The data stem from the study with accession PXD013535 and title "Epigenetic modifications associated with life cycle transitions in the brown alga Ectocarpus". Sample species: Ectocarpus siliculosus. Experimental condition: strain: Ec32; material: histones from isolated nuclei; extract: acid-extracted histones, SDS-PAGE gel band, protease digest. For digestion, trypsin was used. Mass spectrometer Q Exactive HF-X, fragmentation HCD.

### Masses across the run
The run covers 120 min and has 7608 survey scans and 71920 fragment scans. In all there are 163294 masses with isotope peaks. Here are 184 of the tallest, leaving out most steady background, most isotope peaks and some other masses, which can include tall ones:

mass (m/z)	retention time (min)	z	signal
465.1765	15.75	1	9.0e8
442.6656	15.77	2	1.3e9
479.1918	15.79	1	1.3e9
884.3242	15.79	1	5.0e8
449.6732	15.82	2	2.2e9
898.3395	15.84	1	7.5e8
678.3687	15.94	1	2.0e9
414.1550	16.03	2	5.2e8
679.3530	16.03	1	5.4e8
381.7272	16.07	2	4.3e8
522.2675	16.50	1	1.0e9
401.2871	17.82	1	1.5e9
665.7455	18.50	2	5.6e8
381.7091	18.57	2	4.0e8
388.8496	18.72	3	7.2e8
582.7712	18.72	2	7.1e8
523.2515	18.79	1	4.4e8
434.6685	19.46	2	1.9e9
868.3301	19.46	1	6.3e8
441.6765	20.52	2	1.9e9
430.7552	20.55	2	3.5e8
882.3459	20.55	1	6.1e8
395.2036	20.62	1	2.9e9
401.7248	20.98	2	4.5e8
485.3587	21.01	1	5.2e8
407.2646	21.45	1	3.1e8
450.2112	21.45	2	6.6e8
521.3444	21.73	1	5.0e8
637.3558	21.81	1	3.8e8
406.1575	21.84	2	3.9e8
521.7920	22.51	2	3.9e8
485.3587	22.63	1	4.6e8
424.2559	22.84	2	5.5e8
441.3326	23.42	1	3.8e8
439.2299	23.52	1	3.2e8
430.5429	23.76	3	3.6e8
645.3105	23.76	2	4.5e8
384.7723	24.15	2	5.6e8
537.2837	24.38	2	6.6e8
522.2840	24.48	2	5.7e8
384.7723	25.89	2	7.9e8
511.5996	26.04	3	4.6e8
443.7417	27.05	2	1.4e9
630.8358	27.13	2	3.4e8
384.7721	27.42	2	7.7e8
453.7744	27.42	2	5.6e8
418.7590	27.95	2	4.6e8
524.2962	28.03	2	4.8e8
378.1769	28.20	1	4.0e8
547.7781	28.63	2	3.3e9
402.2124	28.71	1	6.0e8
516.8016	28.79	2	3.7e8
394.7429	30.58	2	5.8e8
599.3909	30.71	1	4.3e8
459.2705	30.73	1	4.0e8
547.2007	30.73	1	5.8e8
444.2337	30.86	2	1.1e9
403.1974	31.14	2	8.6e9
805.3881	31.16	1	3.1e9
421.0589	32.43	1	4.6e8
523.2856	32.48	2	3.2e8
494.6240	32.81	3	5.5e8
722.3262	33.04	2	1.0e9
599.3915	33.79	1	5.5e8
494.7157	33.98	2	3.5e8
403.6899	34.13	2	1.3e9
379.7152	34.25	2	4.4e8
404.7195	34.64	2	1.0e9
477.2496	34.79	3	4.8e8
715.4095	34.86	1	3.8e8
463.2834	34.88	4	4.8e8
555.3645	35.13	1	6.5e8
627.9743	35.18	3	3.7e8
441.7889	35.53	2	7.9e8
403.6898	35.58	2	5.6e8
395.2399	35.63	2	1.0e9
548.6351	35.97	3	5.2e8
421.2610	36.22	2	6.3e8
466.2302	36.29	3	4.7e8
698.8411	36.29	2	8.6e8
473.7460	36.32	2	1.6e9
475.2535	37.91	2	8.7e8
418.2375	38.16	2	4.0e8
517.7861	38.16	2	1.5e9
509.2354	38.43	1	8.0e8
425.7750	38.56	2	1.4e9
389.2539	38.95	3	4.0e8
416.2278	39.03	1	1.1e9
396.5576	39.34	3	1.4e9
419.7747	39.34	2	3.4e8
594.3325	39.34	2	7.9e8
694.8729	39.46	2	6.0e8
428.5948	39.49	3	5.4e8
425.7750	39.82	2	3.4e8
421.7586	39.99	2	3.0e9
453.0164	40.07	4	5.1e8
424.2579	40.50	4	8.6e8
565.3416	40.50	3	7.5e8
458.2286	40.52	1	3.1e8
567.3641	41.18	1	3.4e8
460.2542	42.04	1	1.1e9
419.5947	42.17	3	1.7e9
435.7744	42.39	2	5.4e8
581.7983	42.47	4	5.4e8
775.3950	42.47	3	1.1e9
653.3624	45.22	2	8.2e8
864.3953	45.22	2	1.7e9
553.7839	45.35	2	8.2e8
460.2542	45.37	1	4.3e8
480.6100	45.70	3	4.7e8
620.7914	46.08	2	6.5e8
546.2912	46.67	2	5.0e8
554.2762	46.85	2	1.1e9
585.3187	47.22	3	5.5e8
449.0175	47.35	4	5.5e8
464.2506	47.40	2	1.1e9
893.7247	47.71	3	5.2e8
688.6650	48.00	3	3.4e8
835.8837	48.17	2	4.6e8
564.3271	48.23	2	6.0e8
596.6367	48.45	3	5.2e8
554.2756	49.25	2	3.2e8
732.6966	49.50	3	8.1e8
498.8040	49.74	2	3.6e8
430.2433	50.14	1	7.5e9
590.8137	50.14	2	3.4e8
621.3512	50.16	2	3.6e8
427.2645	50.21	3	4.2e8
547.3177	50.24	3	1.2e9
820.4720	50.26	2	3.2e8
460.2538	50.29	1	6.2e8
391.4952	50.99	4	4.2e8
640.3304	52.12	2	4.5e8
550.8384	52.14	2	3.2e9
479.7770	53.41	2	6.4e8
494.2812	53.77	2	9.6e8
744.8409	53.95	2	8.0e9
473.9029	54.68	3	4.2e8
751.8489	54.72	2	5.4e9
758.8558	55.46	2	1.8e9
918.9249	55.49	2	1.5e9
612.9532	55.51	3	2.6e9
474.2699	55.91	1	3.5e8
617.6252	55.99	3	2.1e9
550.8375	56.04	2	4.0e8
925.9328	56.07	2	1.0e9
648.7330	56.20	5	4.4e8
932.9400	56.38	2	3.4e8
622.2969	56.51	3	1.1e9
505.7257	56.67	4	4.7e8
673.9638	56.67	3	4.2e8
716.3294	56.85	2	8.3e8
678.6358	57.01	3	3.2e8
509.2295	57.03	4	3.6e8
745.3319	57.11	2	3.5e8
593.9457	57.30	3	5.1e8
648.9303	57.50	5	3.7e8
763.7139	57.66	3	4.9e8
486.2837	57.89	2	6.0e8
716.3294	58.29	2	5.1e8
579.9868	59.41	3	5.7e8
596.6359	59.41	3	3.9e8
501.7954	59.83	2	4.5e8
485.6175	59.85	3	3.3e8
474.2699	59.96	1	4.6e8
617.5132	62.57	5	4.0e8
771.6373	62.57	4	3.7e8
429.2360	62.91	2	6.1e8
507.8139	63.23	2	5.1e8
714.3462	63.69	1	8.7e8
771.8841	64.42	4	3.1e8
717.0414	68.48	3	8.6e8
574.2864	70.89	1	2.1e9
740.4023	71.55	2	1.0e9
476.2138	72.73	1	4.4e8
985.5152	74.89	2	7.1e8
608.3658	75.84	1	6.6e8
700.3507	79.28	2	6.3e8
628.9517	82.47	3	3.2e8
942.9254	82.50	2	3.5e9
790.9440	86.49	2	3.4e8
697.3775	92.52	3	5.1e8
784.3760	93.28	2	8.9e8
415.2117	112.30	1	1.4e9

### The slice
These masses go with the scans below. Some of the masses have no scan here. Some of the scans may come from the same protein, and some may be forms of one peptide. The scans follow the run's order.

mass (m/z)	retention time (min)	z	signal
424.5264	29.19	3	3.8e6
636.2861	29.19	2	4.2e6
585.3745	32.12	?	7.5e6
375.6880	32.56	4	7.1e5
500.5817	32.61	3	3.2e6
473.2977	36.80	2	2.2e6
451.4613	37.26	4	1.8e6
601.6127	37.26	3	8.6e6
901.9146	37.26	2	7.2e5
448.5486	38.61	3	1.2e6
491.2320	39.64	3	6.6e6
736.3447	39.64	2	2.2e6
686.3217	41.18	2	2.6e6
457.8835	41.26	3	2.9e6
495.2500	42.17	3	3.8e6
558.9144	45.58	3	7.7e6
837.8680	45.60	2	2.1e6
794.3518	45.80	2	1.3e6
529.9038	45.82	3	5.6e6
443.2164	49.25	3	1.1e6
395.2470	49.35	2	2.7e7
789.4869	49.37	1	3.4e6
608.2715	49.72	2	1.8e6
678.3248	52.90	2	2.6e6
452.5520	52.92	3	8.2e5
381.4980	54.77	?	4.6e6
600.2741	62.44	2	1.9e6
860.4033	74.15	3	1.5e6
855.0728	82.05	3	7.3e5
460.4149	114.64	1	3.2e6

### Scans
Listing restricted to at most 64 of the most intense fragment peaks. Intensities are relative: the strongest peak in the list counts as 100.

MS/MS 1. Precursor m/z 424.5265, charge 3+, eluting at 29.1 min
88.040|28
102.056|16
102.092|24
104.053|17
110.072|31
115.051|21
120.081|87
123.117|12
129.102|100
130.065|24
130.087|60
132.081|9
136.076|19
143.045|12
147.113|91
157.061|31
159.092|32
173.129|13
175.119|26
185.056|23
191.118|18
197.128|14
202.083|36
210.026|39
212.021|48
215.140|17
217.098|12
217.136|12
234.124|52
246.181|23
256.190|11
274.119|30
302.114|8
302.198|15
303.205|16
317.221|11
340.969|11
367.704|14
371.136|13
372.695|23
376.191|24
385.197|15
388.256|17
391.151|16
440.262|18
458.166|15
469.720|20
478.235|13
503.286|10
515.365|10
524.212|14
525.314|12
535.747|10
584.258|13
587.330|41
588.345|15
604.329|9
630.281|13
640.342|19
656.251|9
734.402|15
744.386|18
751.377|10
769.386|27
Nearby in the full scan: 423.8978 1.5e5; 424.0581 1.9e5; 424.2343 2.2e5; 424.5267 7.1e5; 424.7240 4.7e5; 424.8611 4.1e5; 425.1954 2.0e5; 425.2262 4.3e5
Fragment matches: 147.113 = y1 +K, 246.181 = y2 +V, 317.221 = y3 +A, 388.256 = y4 +A, 525.314 = y5 +H, 640.342 = y6 +D, 769.386 = y7 +E, 385.197 = y7^2, 478.235 = y8^2 +W, 535.747 = y9^2 +D, 202.083 = b2 +SN, 129.102 = y1-H2O, 130.087 = y1-NH3, 751.377 = y7-H2O, 376.191 = y7-H2O^2, 469.720 = y8-NH3^2, 584.258 = y10-NH3^2, 185.056 = b2-NH3, 88.040 = Imm-D, 102.056 = Imm-E, 110.072 = Imm-H, 159.092 = Imm-W
Best candidate: SNDWEDHAAVK
Confidence: very high
Alternative assignments: -
Protein: Heat shock protein 90 (HSP2, D7FJU9)

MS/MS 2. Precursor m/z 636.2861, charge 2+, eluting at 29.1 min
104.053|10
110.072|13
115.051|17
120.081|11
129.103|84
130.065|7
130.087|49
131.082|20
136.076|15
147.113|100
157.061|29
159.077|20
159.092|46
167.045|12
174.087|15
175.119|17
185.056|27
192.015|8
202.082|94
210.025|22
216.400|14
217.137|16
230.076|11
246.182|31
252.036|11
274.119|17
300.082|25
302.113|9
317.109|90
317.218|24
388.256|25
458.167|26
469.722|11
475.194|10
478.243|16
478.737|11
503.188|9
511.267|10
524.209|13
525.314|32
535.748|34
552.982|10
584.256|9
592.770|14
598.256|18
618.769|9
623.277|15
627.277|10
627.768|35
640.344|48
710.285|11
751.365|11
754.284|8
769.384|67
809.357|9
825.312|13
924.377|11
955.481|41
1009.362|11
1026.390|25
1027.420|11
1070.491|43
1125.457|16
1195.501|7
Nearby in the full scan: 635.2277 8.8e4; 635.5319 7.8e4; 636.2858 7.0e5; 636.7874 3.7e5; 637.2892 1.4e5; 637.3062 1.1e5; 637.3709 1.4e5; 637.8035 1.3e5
Same neutral mass as scan 1, in a different charge state and at about the same time. Recurring here: scan 1's y1, y2, y3, y4, y5, y6, y7 and y9^2.
Fragment matches: 147.113 = y1 +K, 246.182 = y2 +V, 317.218 = y3 +A, 388.256 = y4 +A, 525.314 = y5 +H, 640.344 = y6 +D, 769.384 = y7 +E, 1070.491 = y9 +DW, 535.748 = y9^2, 592.770 = y10^2 +N, 202.082 = b2 +SN, 317.109 = b3 +D, 503.188 = b4 +W, 1026.390 = b9, 1125.457 = b10 +V, 129.103 = y1-H2O, 130.087 = y1-NH3, 469.722 = y8-NH3^2, 584.256 = y10-NH3^2, 185.056 = b2-NH3, 300.082 = b3-NH3, 1009.362 = b9-NH3, 174.087 = a2, 475.194 = a4, 627.277 = prec-H2O^2, 627.768 = prec-NH3^2, 230.076 = internal ND, 274.119 = internal DW-CO, 302.113 = internal DW, 110.072 = Imm-H, 159.092 = Imm-W
Best candidate: SNDWEDHAAVK
Confidence: very high
Alternative assignments: -
Protein: Heat shock protein 90 (HSP2, D7FJU9)

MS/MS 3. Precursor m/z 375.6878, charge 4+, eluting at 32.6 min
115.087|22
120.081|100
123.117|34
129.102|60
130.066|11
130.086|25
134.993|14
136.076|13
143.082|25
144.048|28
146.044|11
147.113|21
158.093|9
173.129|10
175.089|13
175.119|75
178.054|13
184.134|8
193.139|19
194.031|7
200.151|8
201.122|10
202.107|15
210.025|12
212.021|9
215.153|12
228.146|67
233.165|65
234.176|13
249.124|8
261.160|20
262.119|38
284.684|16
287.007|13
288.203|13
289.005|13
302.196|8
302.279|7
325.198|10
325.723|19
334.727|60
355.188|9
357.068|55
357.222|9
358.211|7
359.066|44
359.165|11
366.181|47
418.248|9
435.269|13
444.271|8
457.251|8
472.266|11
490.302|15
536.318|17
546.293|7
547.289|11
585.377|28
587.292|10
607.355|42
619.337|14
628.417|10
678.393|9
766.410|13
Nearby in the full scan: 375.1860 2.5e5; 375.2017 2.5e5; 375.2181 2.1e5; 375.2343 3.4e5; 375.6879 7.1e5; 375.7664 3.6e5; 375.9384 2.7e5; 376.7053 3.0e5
Fragment matches: 147.113 = y1 +K, 490.302 = y5, 619.337 = y6 +E, 766.410 = y7 +F, 228.146 = b2 +RA, 325.198 = b3 +P, 472.266 = b4 +F, 587.292 = b5 +D, 129.102 = y1-H2O, 130.086 = y1-NH3, 200.151 = a2, 444.271 = a4, 120.081 = Imm-F
Best candidate: RAPFDM[Oxidation]FEGGTKK
Confidence: very high
Alternative assignments: -
Protein: Heat shock protein 90 (HSP2, D7FJU9)

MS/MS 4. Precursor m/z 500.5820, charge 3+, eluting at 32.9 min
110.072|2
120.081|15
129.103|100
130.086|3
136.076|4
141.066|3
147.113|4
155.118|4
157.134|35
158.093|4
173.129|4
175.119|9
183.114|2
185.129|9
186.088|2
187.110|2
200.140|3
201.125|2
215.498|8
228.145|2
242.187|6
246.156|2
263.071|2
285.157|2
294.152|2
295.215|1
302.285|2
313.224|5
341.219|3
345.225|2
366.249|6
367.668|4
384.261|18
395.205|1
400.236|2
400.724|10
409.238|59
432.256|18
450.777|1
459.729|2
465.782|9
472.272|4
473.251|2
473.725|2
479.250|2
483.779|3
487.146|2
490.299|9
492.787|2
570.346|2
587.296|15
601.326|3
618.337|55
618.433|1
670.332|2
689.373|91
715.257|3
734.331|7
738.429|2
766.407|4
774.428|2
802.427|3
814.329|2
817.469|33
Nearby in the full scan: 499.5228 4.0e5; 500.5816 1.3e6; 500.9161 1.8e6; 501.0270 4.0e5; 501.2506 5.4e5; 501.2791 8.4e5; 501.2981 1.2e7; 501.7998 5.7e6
Same neutral mass as scan 3, in a different charge state and at about the same time. Shared peaks include that scan's b2, b4, b5, y1, y5 and y7.
Fragment matches: 147.113 = y1 +K, 490.299 = y5, 766.407 = y7 +FE, 228.145 = b2 +RA, 472.272 = b4 +PF, 587.296 = b5 +D, 294.152 = b5^2, 734.331 = b6 +M[Oxidation], 367.668 = b6^2, 129.103 = y1-H2O, 130.086 = y1-NH3, 601.326 = y6-H2O, 670.332 = b6-CH4SO, 479.250 = prec-CH4SO^3, 120.081 = Imm-F
Best candidate: RAPFDM[Oxidation]FEGGTKK
Confidence: high
Alternative assignments: -
Protein: Heat shock protein 90 (HSP2, D7FJU9)
Probably co-isolated: ALKAWSVAR/2 at m/z 501.30, with 175.119 = y1, 185.129 = b2, 246.156 = y2, 313.224 = b3, 345.225 = y3, 384.261 = b4, 432.256 = y4, 570.346 = b5, 618.337 = y5, 689.373 = y6, 817.469 = y7

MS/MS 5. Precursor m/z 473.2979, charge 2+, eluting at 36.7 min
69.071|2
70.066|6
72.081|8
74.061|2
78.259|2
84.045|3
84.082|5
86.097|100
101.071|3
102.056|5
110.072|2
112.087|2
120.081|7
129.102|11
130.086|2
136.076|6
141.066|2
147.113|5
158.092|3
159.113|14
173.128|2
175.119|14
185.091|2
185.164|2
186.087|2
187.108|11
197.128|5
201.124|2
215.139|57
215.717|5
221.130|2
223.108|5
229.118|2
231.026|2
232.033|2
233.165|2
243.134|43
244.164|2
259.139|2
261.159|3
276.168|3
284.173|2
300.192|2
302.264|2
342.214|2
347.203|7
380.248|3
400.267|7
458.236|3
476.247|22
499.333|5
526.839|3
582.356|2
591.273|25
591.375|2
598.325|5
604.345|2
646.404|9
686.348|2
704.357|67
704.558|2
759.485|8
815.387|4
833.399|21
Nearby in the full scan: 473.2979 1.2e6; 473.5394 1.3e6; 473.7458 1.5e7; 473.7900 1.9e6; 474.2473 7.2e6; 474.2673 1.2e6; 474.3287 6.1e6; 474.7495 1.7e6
Fragment matches: 175.119 = y1 +R, 400.267 = y3 +PK, 499.333 = y4 +V, 646.404 = y5 +F, 759.485 = y6 +L, 380.248 = y6^2, 187.108 = b2 +SV, 300.192 = b3 +L, 158.092 = y1-NH3, 159.113 = a2, 70.066 = Imm-P, 72.081 = Imm-V, 84.082 = Imm-K-NH3, 86.097 = Imm-L/I, 112.087 = Imm-R-NH3, 120.081 = Imm-F
Best candidate: SVLFVPKR
Confidence: low
Alternative assignments: -
Protein: Heat shock protein 90 (HSP2, D7FJU9), if the peptide is right

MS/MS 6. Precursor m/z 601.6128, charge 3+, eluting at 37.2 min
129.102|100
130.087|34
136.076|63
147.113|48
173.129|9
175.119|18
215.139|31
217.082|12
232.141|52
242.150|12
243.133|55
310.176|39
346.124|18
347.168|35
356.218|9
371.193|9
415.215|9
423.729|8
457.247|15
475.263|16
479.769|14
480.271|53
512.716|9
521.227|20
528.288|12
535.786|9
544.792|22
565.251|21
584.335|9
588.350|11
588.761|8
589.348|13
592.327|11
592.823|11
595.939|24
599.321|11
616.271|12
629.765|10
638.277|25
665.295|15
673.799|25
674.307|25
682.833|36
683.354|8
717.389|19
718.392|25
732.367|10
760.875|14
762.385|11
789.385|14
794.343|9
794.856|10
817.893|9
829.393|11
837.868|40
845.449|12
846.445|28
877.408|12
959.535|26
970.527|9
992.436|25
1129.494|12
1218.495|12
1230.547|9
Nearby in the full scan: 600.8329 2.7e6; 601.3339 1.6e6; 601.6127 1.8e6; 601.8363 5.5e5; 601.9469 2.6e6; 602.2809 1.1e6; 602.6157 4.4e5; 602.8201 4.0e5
Fragment matches: 147.113 = y1 +K, 310.176 = y2 +Y, 457.247 = y3 +F, 528.288 = y4 +A, 599.321 = y5 +A, 762.385 = y6 +Y, 877.408 = y7 +D, 992.436 = y8 +D, 1129.494 = y9 +H, 565.251 = y9^2, 1230.547 = y10 +T, 794.343 = y13^2 +EEV, 837.868 = y14^2 +S, 521.227 = b9^2, 638.277 = b11^2 +YA, 673.799 = b12^2 +A, 129.102 = y1-H2O, 130.087 = y1-NH3, 512.716 = b9-NH3^2, 629.765 = b11-NH3^2, 595.939 = prec-NH3^3, 346.124 = internal SEE, 136.076 = Imm-Y
Best candidate: KSEEVTHDDYAAFYK
Confidence: very high
Alternative assignments: -
Protein: Heat shock protein 90 (HSP2, D7FJU9)

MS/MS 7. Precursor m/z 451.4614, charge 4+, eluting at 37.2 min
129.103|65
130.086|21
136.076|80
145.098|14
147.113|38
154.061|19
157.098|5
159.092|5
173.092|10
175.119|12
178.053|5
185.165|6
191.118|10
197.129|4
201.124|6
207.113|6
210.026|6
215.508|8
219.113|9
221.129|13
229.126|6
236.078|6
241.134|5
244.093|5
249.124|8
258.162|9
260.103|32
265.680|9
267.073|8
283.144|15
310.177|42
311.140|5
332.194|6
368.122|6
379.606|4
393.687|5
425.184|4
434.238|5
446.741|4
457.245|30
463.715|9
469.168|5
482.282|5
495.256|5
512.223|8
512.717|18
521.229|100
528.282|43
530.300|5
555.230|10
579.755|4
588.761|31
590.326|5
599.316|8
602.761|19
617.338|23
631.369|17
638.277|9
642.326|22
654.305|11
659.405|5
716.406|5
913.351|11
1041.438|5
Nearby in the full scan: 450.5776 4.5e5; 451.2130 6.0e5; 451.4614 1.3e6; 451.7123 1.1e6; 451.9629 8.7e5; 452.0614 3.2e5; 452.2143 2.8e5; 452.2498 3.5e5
Same neutral mass as scan 6, in a different charge state and at about the same time. Recurring here: that scan's b9^2, b11^2, y1, y2, y3, y4 and y5.
Fragment matches: 147.113 = y1 +K, 310.177 = y2 +Y, 457.245 = y3 +F, 229.126 = y3^2, 528.282 = y4 +A, 599.316 = y5 +A, 173.092 = b3^2 +KSE, 463.715 = b8^2, 521.229 = b9^2 +D, 602.761 = b10^2 +Y, 638.277 = b11^2 +A, 129.103 = y1-H2O, 130.086 = y1-NH3, 512.223 = b9-H2O^2, 512.717 = b9-NH3^2, 191.118 = internal AF-CO, 201.124 = internal VT, 219.113 = internal AF, 283.144 = internal FY-CO, 311.140 = internal FY, 368.122 = internal HDD, 469.168 = internal THDD, 136.076 = Imm-Y
Best candidate: KSEEVTHDDYAAFYK
Confidence: very high
Alternative assignments: -
Protein: Heat shock protein 90 (HSP2, D7FJU9)

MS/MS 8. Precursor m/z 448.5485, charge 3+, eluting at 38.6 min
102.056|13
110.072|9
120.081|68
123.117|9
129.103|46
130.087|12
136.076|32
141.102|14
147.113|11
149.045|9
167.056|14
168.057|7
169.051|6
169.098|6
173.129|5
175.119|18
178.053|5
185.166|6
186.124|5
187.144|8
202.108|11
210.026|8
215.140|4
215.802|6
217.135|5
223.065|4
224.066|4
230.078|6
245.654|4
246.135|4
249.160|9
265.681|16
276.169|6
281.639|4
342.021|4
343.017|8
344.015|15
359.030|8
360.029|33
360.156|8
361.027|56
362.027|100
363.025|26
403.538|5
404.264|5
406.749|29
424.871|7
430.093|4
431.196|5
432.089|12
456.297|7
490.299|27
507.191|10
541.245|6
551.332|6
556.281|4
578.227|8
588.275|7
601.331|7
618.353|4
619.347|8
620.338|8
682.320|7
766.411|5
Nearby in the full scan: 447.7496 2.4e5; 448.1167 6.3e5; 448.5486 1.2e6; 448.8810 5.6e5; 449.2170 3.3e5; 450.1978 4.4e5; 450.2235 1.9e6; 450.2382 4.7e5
Relative to scan 3, this peptide measures about 156.10 Da lighter. The peaks in common include that scan's y1, y5, y6 and y7. Moved by the same mass: scan 3's b3 to 169.098 (b2 here), b5 to 431.196 (b4 here).
Fragment matches: 147.113 = y1 +K, 490.299 = y5, 245.654 = y5^2, 619.347 = y6 +E, 766.411 = y7 +F, 588.275 = y10^2 +FDM[Oxidation], 424.871 = y11^3 +P, 169.098 = b2 +AP, 431.196 = b4 +FD, 578.227 = b5 +M[Oxidation], 129.103 = y1-H2O, 130.087 = y1-NH3, 601.331 = y6-H2O, 141.102 = a2, 360.156 = internal PFD, 507.191 = internal PFDM[Oxidation], 102.056 = Imm-E, 120.081 = Imm-F
Best candidate: APFDM[Oxidation]FEGGTKK
Confidence: very high
Alternative assignments: -
Protein: Heat shock protein 90 (HSP2, D7FJU9)

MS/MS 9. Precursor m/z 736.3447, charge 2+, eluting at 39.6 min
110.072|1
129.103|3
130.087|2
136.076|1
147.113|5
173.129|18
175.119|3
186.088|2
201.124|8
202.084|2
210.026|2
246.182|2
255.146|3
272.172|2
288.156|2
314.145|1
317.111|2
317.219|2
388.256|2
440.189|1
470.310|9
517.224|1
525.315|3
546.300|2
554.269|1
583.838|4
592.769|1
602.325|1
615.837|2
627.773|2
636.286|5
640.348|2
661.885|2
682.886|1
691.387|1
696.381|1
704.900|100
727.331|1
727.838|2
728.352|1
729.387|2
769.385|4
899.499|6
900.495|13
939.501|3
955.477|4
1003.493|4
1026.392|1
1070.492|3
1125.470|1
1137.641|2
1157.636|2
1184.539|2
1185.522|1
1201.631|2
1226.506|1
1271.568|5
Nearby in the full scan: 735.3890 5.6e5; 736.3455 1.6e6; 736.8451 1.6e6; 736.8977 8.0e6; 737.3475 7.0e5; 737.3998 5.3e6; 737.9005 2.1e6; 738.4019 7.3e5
Relative to scan 1, the neutral mass is about 200.12 Da heavier. The peaks in common include scan 1's y1, y2, y3, y4, y5, y6 and y7.
Fragment matches: 147.113 = y1 +K, 246.182 = y2 +V, 317.219 = y3 +A, 388.256 = y4 +A, 525.315 = y5 +H, 640.348 = y6 +D, 769.385 = y7 +E, 1070.492 = y9 +DW, 1184.539 = y10 +N, 592.769 = y10^2, 1271.568 = y11 +S, 636.286 = y11^2, 201.124 = b2 +SL, 288.156 = b3 +S, 517.224 = b5 +ND, 1226.506 = b11, 129.103 = y1-H2O, 130.087 = y1-NH3, 627.773 = y11-NH3^2, 173.129 = a2, 727.838 = prec-NH3^2, 317.111 = internal SND, 110.072 = Imm-H
Best candidate: SLSNDWEDHAAVK
Confidence: very high
Alternative assignments: -
Protein: Heat shock protein 90 (HSP2, D7FJU9)

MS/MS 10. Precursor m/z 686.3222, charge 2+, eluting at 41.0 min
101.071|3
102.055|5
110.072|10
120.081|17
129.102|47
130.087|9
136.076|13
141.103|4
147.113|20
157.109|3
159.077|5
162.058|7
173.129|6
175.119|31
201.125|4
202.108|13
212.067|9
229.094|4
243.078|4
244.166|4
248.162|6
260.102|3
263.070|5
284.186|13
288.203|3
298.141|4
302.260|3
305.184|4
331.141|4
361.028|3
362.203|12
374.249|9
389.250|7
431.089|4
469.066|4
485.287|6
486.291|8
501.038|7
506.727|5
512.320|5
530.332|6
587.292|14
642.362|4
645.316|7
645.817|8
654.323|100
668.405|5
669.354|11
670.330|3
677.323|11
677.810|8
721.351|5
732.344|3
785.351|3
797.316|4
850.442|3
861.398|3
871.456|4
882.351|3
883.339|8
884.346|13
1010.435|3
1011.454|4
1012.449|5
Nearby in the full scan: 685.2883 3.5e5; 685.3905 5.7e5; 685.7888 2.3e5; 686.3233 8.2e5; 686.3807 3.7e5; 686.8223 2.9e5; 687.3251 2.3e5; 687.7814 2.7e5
Relative to scan 3, the neutral mass is about 128.09 Da lighter. The peaks in common include that scan's b5 and y1. Shifted by that mass: that scan's y5 to 362.203 (y4 here).
Fragment matches: 147.113 = y1 +K, 248.162 = y2 +T, 305.184 = y3 +G, 362.203 = y4 +G, 785.351 = y7 +M[Oxidation]FE, 587.292 = b5, 1010.435 = b8 +M[Oxidation]FE, 129.102 = y1-H2O, 130.087 = y1-NH3, 721.351 = y7-CH4SO, 882.351 = y8-H2O, 883.339 = y8-NH3, 670.330 = b6-CH4SO, 654.323 = prec-CH4SO^2, 677.323 = prec-H2O^2, 677.810 = prec-NH3^2, 102.055 = Imm-E, 120.081 = Imm-F
Best candidate: RAPFDM[Oxidation]FEGGTK
Confidence: high
Alternative assignments: -
Protein: Heat shock protein 90 (HSP2, D7FJU9)

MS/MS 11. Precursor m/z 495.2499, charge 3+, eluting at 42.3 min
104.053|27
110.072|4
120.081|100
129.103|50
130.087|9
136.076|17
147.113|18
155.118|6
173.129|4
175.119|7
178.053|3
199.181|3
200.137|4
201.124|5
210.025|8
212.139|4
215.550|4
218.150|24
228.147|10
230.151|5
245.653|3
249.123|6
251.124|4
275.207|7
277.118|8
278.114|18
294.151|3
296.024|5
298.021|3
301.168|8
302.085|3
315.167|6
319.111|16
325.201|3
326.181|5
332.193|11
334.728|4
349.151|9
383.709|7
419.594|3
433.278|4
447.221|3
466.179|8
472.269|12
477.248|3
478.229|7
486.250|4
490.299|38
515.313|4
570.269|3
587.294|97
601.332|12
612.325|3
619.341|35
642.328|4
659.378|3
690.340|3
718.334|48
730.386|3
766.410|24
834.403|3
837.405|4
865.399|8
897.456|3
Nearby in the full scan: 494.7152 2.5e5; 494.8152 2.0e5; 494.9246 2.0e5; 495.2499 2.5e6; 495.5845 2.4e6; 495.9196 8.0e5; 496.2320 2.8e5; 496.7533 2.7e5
Against scan 3, the neutral mass is about 15.99 Da lighter. Shared peaks include that scan's b2, b3, b4, b5, y1, y5, y6 and y7.
Fragment matches: 147.113 = y1 +K, 275.207 = y2 +K, 433.278 = y4 +GT, 490.299 = y5 +G, 245.653 = y5^2, 619.341 = y6 +E, 766.410 = y7 +F, 383.709 = y7^2, 897.456 = y8 +M, 228.147 = b2 +RA, 325.201 = b3 +P, 472.269 = b4 +F, 587.294 = b5 +D, 294.151 = b5^2, 718.334 = b6 +M, 865.399 = b7 +F, 129.103 = y1-H2O, 130.087 = y1-NH3, 601.332 = y6-H2O, 301.168 = y6-H2O^2, 570.269 = b5-NH3, 690.340 = a6, 837.405 = a7, 212.139 = internal TK-H2O, 230.151 = internal TK, 249.123 = internal FE-CO, 277.118 = internal FE, 104.053 = Imm-M, 120.081 = Imm-F
Best candidate: RAPFDMFEGGTKK
Confidence: very high
Alternative assignments: -
Protein: Heat shock protein 90 (HSP2, D7FJU9)

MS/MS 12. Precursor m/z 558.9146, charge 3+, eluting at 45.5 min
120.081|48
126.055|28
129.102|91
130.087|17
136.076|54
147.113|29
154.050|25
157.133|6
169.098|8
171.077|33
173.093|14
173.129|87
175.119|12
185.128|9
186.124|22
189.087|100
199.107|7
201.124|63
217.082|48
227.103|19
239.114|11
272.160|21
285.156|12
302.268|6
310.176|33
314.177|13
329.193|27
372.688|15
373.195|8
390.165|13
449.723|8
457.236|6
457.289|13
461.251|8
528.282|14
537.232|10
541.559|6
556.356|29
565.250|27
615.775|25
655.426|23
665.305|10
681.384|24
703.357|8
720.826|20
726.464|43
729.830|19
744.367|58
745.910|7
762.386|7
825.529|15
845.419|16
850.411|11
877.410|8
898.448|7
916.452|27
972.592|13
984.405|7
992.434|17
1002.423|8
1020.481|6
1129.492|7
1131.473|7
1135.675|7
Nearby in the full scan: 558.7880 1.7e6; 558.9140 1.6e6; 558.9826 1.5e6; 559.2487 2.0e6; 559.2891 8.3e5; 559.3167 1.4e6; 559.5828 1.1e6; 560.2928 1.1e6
Compared with scan 7, this peptide measures about 128.09 Da lighter. The peaks in common include scan 7's y1, y2 and y4.
Fragment matches: 147.113 = y1 +K, 310.176 = y2 +Y, 528.282 = y4 +AF, 762.386 = y6 +YA, 877.410 = y7 +D, 992.434 = y8 +D, 1129.492 = y9 +H, 565.250 = y9^2, 615.775 = y10^2 +T, 665.305 = y11^2 +V, 729.830 = y12^2 +E, 217.082 = b2 +SE, 129.102 = y1-H2O, 130.087 = y1-NH3, 720.826 = y12-H2O^2, 189.087 = a2, 120.081 = Imm-F, 136.076 = Imm-Y
Best candidate: SEEVTHDDYAAFYK
Confidence: very high
Alternative assignments: -
Protein: Heat shock protein 90 (HSP2, D7FJU9)
Probably co-isolated: SLATPADWQK/2 at m/z 558.79, with 201.124 = b2, 272.160 = b3, 461.251 = y3, 744.367 = y6, 845.419 = y7, 916.452 = y8

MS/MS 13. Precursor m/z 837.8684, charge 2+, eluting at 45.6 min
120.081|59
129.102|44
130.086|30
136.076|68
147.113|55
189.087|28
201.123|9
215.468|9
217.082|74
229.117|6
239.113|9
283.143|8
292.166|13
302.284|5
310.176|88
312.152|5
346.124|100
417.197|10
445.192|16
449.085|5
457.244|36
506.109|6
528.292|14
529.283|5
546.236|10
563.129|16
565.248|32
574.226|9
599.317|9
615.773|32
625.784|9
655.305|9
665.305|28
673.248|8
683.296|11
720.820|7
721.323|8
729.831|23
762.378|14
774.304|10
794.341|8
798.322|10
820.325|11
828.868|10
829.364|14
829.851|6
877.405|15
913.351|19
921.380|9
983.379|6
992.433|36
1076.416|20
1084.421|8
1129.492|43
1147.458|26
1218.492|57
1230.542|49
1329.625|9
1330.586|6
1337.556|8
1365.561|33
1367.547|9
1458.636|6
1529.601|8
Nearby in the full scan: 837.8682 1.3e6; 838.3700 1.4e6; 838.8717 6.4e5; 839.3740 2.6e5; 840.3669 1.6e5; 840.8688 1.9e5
Same neutral mass as scan 12, in a different charge state and at about the same time. Shared peaks include scan 12's y6, y7, y8, y9, y9^2, y10^2, y11^2 and y12^2.
Fragment matches: 147.113 = y1 +K, 310.176 = y2 +Y, 457.244 = y3 +F, 599.317 = y5 +AA, 762.378 = y6 +Y, 877.405 = y7 +D, 992.433 = y8 +D, 1129.492 = y9 +H, 565.248 = y9^2, 1230.542 = y10 +T, 615.773 = y10^2, 1329.625 = y11 +V, 665.305 = y11^2, 1458.636 = y12 +E, 729.831 = y12^2, 794.341 = y13^2 +E, 217.082 = b2 +SE, 346.124 = b3 +E, 445.192 = b4 +V, 546.236 = b5 +T, 683.296 = b6 +H, 798.322 = b7 +D, 913.351 = b8 +D, 1076.416 = b9 +Y, 1147.458 = b10 +A, 574.226 = b10^2, 1218.492 = b11 +A, 1365.561 = b12 +F, 129.102 = y1-H2O, 130.086 = y1-NH3, 292.166 = y2-H2O, 720.820 = y12-H2O^2, 721.323 = y12-NH3^2, 189.087 = a2, 417.197 = a4, 655.305 = a6, 1337.556 = a12, 828.868 = prec-H2O^2, 829.364 = prec-NH3^2, 201.123 = internal VT, 229.117 = internal EV, 239.113 = internal TH, 120.081 = Imm-F, 136.076 = Imm-Y
Best candidate: SEEVTHDDYAAFYK
Confidence: very high
Alternative assignments: -
Protein: Heat shock protein 90 (HSP2, D7FJU9)

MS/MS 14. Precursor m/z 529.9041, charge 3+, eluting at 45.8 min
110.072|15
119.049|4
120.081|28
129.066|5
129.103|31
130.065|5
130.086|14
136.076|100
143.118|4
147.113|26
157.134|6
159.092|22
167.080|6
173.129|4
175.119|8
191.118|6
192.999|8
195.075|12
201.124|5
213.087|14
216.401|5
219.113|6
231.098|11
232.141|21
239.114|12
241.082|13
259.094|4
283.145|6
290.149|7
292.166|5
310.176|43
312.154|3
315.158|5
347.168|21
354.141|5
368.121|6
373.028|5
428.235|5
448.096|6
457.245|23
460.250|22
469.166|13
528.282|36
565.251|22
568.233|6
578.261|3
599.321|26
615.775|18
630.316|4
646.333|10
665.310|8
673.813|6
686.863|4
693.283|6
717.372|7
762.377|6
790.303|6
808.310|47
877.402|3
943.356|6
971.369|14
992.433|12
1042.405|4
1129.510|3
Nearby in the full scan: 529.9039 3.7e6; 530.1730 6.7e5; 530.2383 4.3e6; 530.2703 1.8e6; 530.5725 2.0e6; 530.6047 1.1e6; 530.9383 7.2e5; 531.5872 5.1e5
Against scan 12, the neutral mass is about 87.03 Da lighter. The peaks in common include that scan's y2, y4, y6, y7, y8, y9^2, y10^2 and y11^2.
Fragment matches: 147.113 = y1 +K, 310.176 = y2 +Y, 457.245 = y3 +F, 528.282 = y4 +A, 599.321 = y5 +A, 762.377 = y6 +Y, 877.402 = y7 +D, 992.433 = y8 +D, 565.251 = y9^2 +H, 615.775 = y10^2 +T, 665.310 = y11^2 +V, 259.094 = b2 +EE, 129.103 = y1-H2O, 130.086 = y1-NH3, 292.166 = y2-H2O, 241.082 = b2-H2O, 578.261 = b5-H2O, 693.283 = b6-H2O, 808.310 = b7-H2O, 971.369 = b8-H2O, 1042.405 = b9-H2O, 231.098 = a2, 173.129 = internal VT-CO, 191.118 = internal AF-CO, 201.124 = internal VT, 219.113 = internal AF, 239.114 = internal TH, 290.149 = internal AAF, 354.141 = internal THD, 368.121 = internal HDD, 469.166 = internal THDD, 110.072 = Imm-H, 120.081 = Imm-F, 136.076 = Imm-Y
Best candidate: EEVTHDDYAAFYK
Confidence: very high
Alternative assignments: -
Protein: Heat shock protein 90 (HSP2, D7FJU9)

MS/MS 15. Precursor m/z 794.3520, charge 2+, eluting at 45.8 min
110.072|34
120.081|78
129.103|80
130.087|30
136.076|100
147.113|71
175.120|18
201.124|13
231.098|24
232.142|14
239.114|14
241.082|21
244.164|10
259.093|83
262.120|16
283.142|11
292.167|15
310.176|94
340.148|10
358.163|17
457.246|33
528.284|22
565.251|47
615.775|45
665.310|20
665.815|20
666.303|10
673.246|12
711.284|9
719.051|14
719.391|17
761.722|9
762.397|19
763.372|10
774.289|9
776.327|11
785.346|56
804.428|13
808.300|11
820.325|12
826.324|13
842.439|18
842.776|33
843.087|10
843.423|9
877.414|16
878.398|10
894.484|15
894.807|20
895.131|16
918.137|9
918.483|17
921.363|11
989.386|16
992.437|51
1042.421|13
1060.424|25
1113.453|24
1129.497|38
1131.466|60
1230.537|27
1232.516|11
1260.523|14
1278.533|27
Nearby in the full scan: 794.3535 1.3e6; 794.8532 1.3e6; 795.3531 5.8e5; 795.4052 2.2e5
The same neutral mass as scan 14, at another charge and at about the same time. Recurring here: scan 14's y2, y3, y4, y7, y8, y9^2, y10^2 and y11^2.
Fragment matches: 147.113 = y1 +K, 310.176 = y2 +Y, 457.246 = y3 +F, 528.284 = y4 +A, 877.414 = y7 +DYA, 992.437 = y8 +D, 1129.497 = y9 +H, 565.251 = y9^2, 1230.537 = y10 +T, 615.775 = y10^2, 665.310 = y11^2 +V, 259.093 = b2 +EE, 358.163 = b3 +V, 826.324 = b7, 989.386 = b8 +Y, 1060.424 = b9 +A, 1131.466 = b10 +A, 1278.533 = b11 +F, 129.103 = y1-H2O, 130.087 = y1-NH3, 292.167 = y2-H2O, 241.082 = b2-H2O, 340.148 = b3-H2O, 1042.421 = b9-H2O, 1113.453 = b10-H2O, 1260.523 = b11-H2O, 231.098 = a2, 785.346 = prec-H2O^2, 201.124 = internal VT, 239.114 = internal TH, 110.072 = Imm-H, 120.081 = Imm-F, 136.076 = Imm-Y, 665.815 = y11^2 isotope
Best candidate: EEVTHDDYAAFYK
Confidence: very high
Alternative assignments: -
Protein: Heat shock protein 90 (HSP2, D7FJU9)

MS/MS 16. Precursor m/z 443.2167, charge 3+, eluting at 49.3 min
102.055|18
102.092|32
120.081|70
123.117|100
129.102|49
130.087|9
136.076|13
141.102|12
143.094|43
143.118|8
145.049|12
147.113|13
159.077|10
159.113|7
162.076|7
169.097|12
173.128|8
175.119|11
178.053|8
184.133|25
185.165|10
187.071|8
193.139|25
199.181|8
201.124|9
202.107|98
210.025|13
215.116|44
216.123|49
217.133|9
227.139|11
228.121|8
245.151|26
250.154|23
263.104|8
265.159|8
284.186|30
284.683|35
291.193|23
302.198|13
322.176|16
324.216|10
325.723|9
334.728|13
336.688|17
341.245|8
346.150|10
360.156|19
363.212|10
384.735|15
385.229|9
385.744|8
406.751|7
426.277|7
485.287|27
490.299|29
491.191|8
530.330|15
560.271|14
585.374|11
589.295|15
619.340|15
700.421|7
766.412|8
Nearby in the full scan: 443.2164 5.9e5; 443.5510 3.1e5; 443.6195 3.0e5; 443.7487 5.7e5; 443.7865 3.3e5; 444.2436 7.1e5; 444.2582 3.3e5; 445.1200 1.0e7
Against scan 8, this peptide measures about 16.00 Da lighter. The peaks in common include scan 8's b2, y1, y5, y6 and y7.
Fragment matches: 147.113 = y1 +K, 490.299 = y5, 619.340 = y6 +E, 766.412 = y7 +F, 169.097 = b2 +AP, 129.102 = y1-H2O, 130.087 = y1-NH3, 141.102 = a2, 102.055 = Imm-E, 120.081 = Imm-F
Best candidate: APFDMFEGGTKK
Confidence: high
Alternative assignments: -
Protein: Heat shock protein 90 (HSP2, D7FJU9)

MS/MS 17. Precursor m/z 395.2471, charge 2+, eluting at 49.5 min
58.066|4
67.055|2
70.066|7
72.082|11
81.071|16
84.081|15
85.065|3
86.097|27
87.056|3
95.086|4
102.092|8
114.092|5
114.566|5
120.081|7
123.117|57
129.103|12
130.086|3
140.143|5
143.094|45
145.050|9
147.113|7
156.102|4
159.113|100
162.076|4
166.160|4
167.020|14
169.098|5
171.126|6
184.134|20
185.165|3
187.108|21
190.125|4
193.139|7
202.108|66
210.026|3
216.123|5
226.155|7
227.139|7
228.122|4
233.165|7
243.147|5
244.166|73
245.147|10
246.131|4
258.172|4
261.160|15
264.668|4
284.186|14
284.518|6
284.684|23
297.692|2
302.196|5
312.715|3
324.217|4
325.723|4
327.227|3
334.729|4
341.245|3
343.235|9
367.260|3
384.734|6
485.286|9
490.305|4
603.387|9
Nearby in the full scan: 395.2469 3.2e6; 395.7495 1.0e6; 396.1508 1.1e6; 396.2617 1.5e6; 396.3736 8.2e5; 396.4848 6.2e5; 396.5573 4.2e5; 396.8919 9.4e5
Fragment matches: 147.113 = y1 +K, 244.166 = y2 +P, 343.235 = y3 +V, 490.305 = y4 +F, 603.387 = y5 +L, 302.196 = y5^2, 187.108 = b2 +SV, 129.103 = y1-H2O, 130.086 = y1-NH3, 226.155 = y2-H2O, 227.139 = y2-NH3, 169.098 = b2-H2O, 159.113 = a2, 70.066 = Imm-P, 72.082 = Imm-V, 84.081 = Imm-K-NH3, 86.097 = Imm-L/I, 120.081 = Imm-F
Best candidate: SVLFVPK
Confidence: very high
Alternative assignments: -
Protein: Heat shock protein 90 (HSP2, D7FJU9)

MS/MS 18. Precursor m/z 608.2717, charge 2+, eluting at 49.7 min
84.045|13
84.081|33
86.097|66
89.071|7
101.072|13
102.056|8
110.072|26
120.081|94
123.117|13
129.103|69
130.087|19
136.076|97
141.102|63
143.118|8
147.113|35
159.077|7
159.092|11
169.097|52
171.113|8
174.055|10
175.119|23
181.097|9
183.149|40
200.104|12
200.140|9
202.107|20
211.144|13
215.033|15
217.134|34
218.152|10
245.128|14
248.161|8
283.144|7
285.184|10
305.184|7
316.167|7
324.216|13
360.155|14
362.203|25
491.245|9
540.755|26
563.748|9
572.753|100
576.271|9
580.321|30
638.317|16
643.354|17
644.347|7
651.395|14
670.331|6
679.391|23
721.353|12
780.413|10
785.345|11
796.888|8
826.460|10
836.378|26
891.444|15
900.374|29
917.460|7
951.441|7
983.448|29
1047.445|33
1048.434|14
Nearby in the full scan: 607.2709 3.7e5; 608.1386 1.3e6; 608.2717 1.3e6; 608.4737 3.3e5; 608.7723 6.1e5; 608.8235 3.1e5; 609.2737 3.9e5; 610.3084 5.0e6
Compared with scan 8, this peptide measures about 128.09 Da lighter. The peaks in common include scan 8's b2 and y1. Moved by the same mass: that scan's y5 to 362.203 (y4 here), y6 to 491.245 (y5 here), y7 to 638.317 (y6 here).
Fragment matches: 147.113 = y1 +K, 248.161 = y2 +T, 305.184 = y3 +G, 362.203 = y4 +G, 491.245 = y5 +E, 638.317 = y6 +F, 785.345 = y7 +M[Oxidation], 900.374 = y8 +D, 1047.445 = y9 +F, 572.753 = y10^2 +P, 169.097 = b2 +AP, 316.167 = b3 +F, 129.103 = y1-H2O, 130.087 = y1-NH3, 721.353 = y7-CH4SO, 836.378 = y8-CH4SO, 983.448 = y9-CH4SO, 540.755 = y10-CH4SO^2, 563.748 = y10-H2O^2, 141.102 = a2, 576.271 = prec-CH4SO^2, 360.155 = internal PFD, 84.045 = Imm-E-H2O, 84.081 = Imm-K-NH3, 102.056 = Imm-E, 120.081 = Imm-F
Best candidate: APFDM[Oxidation]FEGGTK
Confidence: very high
Alternative assignments: -
Protein: Heat shock protein 90 (HSP2, D7FJU9)

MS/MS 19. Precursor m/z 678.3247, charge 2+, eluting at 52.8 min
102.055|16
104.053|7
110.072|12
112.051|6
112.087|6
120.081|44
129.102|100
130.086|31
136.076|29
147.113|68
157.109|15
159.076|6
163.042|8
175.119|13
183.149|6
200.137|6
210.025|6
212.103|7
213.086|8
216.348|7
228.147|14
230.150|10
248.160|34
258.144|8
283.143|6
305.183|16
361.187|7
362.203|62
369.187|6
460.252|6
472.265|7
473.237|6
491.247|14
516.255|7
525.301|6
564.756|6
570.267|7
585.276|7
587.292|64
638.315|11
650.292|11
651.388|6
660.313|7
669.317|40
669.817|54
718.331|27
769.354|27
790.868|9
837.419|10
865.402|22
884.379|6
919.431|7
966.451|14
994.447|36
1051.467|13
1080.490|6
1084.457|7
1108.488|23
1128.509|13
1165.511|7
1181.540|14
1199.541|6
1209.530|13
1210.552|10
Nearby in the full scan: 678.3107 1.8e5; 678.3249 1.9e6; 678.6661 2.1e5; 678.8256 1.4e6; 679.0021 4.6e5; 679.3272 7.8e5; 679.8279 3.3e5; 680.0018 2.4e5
Against scan 10, this peptide measures about 15.99 Da lighter. Shared peaks include scan 10's b5, y1, y2, y3 and y4. Shifted by that mass: scan 10's b8 to 994.447, y7 to 769.354.
Fragment matches: 147.113 = y1 +K, 248.160 = y2 +T, 305.183 = y3 +G, 362.203 = y4 +G, 491.247 = y5 +E, 638.315 = y6 +F, 769.354 = y7 +M, 884.379 = y8 +D, 1128.509 = y10 +PF, 564.756 = y10^2, 1199.541 = y11 +A, 228.147 = b2 +RA, 472.265 = b4 +PF, 587.292 = b5 +D, 718.331 = b6 +M, 865.402 = b7 +F, 994.447 = b8 +E, 1051.467 = b9 +G, 1108.488 = b10 +G, 1209.530 = b11 +T, 129.102 = y1-H2O, 130.086 = y1-NH3, 230.150 = y2-H2O, 473.237 = y5-H2O, 1181.540 = y11-H2O, 570.267 = b5-NH3, 966.451 = a8, 1080.490 = a10, 669.317 = prec-H2O^2, 669.817 = prec-NH3^2, 159.076 = internal GT, 102.055 = Imm-E, 104.053 = Imm-M, 112.087 = Imm-R-NH3, 120.081 = Imm-F
Best candidate: RAPFDMFEGGTK
Confidence: very high
Alternative assignments: -
Protein: Heat shock protein 90 (HSP2, D7FJU9)

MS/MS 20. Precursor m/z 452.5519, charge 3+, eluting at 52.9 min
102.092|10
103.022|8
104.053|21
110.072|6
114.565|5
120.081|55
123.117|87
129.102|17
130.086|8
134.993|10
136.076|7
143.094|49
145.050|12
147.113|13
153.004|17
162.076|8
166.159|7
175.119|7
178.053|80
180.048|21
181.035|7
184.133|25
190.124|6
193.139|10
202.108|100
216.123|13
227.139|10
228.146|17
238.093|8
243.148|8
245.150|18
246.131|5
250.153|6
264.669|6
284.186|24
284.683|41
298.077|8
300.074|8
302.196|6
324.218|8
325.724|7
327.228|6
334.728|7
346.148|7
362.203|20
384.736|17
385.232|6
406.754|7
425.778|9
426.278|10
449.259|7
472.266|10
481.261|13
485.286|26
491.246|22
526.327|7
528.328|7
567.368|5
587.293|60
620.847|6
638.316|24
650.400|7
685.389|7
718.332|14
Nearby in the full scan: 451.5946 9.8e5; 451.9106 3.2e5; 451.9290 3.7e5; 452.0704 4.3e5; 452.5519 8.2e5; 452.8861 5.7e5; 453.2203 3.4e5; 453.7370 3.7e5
Same neutral mass as scan 19, in a different charge state and at about the same time. Shared peaks include that scan's b2, b4, b5, b6, y1, y4, y5 and y6.
Fragment matches: 147.113 = y1 +K, 362.203 = y4 +GGT, 491.246 = y5 +E, 638.316 = y6 +F, 228.146 = b2 +RA, 472.266 = b4 +PF, 587.293 = b5 +D, 718.332 = b6 +M, 129.102 = y1-H2O, 130.086 = y1-NH3, 104.053 = Imm-M, 120.081 = Imm-F
Best candidate: RAPFDMFEGGTK
Confidence: very high
Alternative assignments: -
Protein: Heat shock protein 90 (HSP2, D7FJU9)

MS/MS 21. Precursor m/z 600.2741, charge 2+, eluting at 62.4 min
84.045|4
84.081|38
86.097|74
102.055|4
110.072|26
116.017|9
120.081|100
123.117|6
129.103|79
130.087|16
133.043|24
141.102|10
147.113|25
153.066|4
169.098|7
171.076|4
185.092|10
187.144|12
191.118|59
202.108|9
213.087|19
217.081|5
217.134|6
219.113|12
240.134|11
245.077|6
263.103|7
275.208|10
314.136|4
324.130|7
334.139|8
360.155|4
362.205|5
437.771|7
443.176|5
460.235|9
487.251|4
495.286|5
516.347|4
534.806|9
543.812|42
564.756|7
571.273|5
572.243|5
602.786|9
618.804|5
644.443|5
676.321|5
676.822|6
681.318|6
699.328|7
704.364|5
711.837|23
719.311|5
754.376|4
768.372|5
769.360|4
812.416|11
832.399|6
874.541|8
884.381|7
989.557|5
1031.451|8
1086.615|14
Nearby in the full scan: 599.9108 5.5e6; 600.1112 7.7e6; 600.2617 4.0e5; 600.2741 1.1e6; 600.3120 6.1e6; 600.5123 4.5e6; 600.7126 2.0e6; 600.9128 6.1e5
Relative to scan 18, the neutral mass is about 16.00 Da lighter. Shared peaks include that scan's b2, y1 and y4. Shifted by that mass, divided by the ion's charge: scan 18's y7 to 769.360, y8 to 884.381, y9 to 1031.451, y10^2 to 564.756.
Fragment matches: 147.113 = y1 +K, 362.205 = y4 +GGT, 769.360 = y7 +MFE, 884.381 = y8 +D, 1031.451 = y9 +F, 564.756 = y10^2 +P, 169.098 = b2 +AP, 129.103 = y1-H2O, 130.087 = y1-NH3, 141.102 = a2, 360.155 = internal PFD, 84.045 = Imm-E-H2O, 84.081 = Imm-K-NH3, 102.055 = Imm-E, 120.081 = Imm-F
Best candidate: APFDMFEGGTK
Confidence: very high
Alternative assignments: -
Protein: Heat shock protein 90 (HSP2, D7FJU9)
Probably co-isolated: AFDEKLFTFHADIC[Carbamidomethyl]TLPDTEKQIKK/5 at m/z 599.91, with 219.113 = b2, 275.208 = y2, 334.139 = b3, 516.347 = y4, 644.443 = y5, 704.364 = b6, 874.541 = y7, 989.557 = y8, 1086.615 = y9

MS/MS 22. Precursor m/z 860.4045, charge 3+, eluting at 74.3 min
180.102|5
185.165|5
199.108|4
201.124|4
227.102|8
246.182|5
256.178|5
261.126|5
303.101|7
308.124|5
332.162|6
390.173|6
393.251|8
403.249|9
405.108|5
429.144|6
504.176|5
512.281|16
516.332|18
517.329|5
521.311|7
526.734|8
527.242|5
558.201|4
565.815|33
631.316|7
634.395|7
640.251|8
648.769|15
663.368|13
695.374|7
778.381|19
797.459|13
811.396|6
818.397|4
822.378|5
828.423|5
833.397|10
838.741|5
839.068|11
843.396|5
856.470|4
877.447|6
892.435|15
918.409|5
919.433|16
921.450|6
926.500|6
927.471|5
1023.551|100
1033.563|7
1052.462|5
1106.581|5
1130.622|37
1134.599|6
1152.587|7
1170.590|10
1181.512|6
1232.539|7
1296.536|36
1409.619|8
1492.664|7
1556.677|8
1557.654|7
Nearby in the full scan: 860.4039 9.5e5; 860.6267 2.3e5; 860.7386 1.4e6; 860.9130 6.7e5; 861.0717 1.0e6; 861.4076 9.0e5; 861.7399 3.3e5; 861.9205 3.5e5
Fragment matches: 246.182 = y2 +VK, 393.251 = y3 +F, 521.311 = y4 +Q, 634.395 = y5 +L, 797.459 = y6 +Y, 926.500 = y7 +E, 1023.551 = y8 +P, 512.281 = y8^2, 1170.590 = y9 +M[Oxidation], 256.178 = b2 +RV, 403.249 = b3 +F, 516.332 = b4 +I, 663.368 = b5 +M[Oxidation], 892.435 = b7 +DN, 1052.462 = b8 +C[Carbamidomethyl], 526.734 = b8^2, 1181.512 = b9 +E, 1296.536 = b10 +D, 648.769 = b10^2, 1409.619 = b11 +L, 1556.677 = b12 +M[Oxidation], 1152.587 = y9-H2O, 1232.539 = b10-CH4SO, 1492.664 = b12-CH4SO, 839.068 = prec-CH4SO^3, 199.108 = internal PE-CO, 227.102 = internal PE, 261.126 = internal IM[Oxidation], 405.108 = internal C[Carbamidomethyl]ED, 778.381 = internal PEYLQF
Best candidate: RVFIM[Oxidation]DNC[Carbamidomethyl]EDLM[Oxidation]PEYLQFVK
Confidence: very high
Alternative assignments: -
Protein: Heat shock protein 90 (HSP2, D7FJU9)

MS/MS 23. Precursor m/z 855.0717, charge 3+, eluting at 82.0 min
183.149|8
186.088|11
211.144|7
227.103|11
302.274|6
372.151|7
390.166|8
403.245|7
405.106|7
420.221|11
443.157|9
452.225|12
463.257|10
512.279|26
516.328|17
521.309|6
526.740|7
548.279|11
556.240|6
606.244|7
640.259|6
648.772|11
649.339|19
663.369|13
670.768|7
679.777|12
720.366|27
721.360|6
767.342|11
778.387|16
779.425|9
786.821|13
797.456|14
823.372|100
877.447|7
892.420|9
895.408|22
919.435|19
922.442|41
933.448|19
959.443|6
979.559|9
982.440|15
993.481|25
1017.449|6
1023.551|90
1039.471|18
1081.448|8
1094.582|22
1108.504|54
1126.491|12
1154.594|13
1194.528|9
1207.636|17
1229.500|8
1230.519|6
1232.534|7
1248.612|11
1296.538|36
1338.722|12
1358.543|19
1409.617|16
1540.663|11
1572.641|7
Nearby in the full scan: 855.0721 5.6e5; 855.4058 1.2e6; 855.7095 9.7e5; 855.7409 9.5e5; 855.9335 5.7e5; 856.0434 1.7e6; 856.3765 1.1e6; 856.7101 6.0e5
Relative to scan 22, the neutral mass is about 16.00 Da lighter. Shared peaks include that scan's b8^2, b10, b10^2, b11, y4, y6, y8 and y8^2. Shifted by that mass: that scan's b12 to 1540.663, y9 to 1154.594.
Fragment matches: 521.309 = y4, 797.456 = y6 +YL, 1023.551 = y8 +PE, 512.279 = y8^2, 1154.594 = y9 +M, 403.245 = b3 +RVF, 516.328 = b4 +I, 663.369 = b5 +M[Oxidation], 778.387 = b6 +D, 526.740 = b8^2 +NC[Carbamidomethyl], 1296.538 = b10 +ED, 648.772 = b10^2, 1409.617 = b11 +L, 1540.663 = b12 +M, 1232.534 = b10-CH4SO, 640.259 = b10-NH3^2, 390.166 = internal PEY, 405.106 = internal C[Carbamidomethyl]ED
Best candidate: RVFIM[Oxidation]DNC[Carbamidomethyl]EDLMPEYLQFVK
Confidence: very high
Alternative assignments: -
Protein: Heat shock protein 90 (HSP2, D7FJU9)

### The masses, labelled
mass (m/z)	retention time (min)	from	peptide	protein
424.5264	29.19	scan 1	SNDWEDHAAVK	HSP2
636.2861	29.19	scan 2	SNDWEDHAAVK	HSP2
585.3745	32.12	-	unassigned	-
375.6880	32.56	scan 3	RAPFDM[Oxidation]FEGGTKK	HSP2
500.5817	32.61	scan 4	RAPFDM[Oxidation]FEGGTKK	HSP2
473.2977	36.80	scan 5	SVLFVPKR (uncertain)	HSP2, if the peptide is right
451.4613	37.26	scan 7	KSEEVTHDDYAAFYK	HSP2
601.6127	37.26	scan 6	KSEEVTHDDYAAFYK	HSP2
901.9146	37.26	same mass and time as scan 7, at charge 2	KSEEVTHDDYAAFYK	HSP2
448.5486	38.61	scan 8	APFDM[Oxidation]FEGGTKK	HSP2
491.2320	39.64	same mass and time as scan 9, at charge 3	SLSNDWEDHAAVK	HSP2
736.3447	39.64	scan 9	SLSNDWEDHAAVK	HSP2
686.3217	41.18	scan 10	RAPFDM[Oxidation]FEGGTK	HSP2
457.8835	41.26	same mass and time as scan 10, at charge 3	RAPFDM[Oxidation]FEGGTK	HSP2
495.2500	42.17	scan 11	RAPFDMFEGGTKK	HSP2
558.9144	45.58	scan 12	SEEVTHDDYAAFYK	HSP2
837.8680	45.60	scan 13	SEEVTHDDYAAFYK	HSP2
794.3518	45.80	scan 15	EEVTHDDYAAFYK	HSP2
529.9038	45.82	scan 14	EEVTHDDYAAFYK	HSP2
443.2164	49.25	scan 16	APFDMFEGGTKK	HSP2
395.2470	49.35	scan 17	SVLFVPK	HSP2
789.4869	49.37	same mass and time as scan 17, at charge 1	SVLFVPK	HSP2
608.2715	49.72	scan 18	APFDM[Oxidation]FEGGTK	HSP2
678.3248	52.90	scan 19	RAPFDMFEGGTK	HSP2
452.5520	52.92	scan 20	RAPFDMFEGGTK	HSP2
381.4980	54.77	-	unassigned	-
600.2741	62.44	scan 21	APFDMFEGGTK	HSP2
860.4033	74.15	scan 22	RVFIM[Oxidation]DNC[Carbamidomethyl]EDLM[Oxidation]PEYLQFVK	HSP2
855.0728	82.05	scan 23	RVFIM[Oxidation]DNC[Carbamidomethyl]EDLMPEYLQFVK	HSP2
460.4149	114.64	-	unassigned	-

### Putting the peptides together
- Scans 1, 2, 3, 4, 6, 7, 8, 9, 10, 11, 12, 13, 14, 15, 16, 17, 18, 19, 20, 21, 22 and 23: 11 peptides of Heat shock protein 90 (HSP2, D7FJU9). These scans cover residues 281-308, 320-339 and 350-369 of its 713 residues. Scan 5 may belong here too.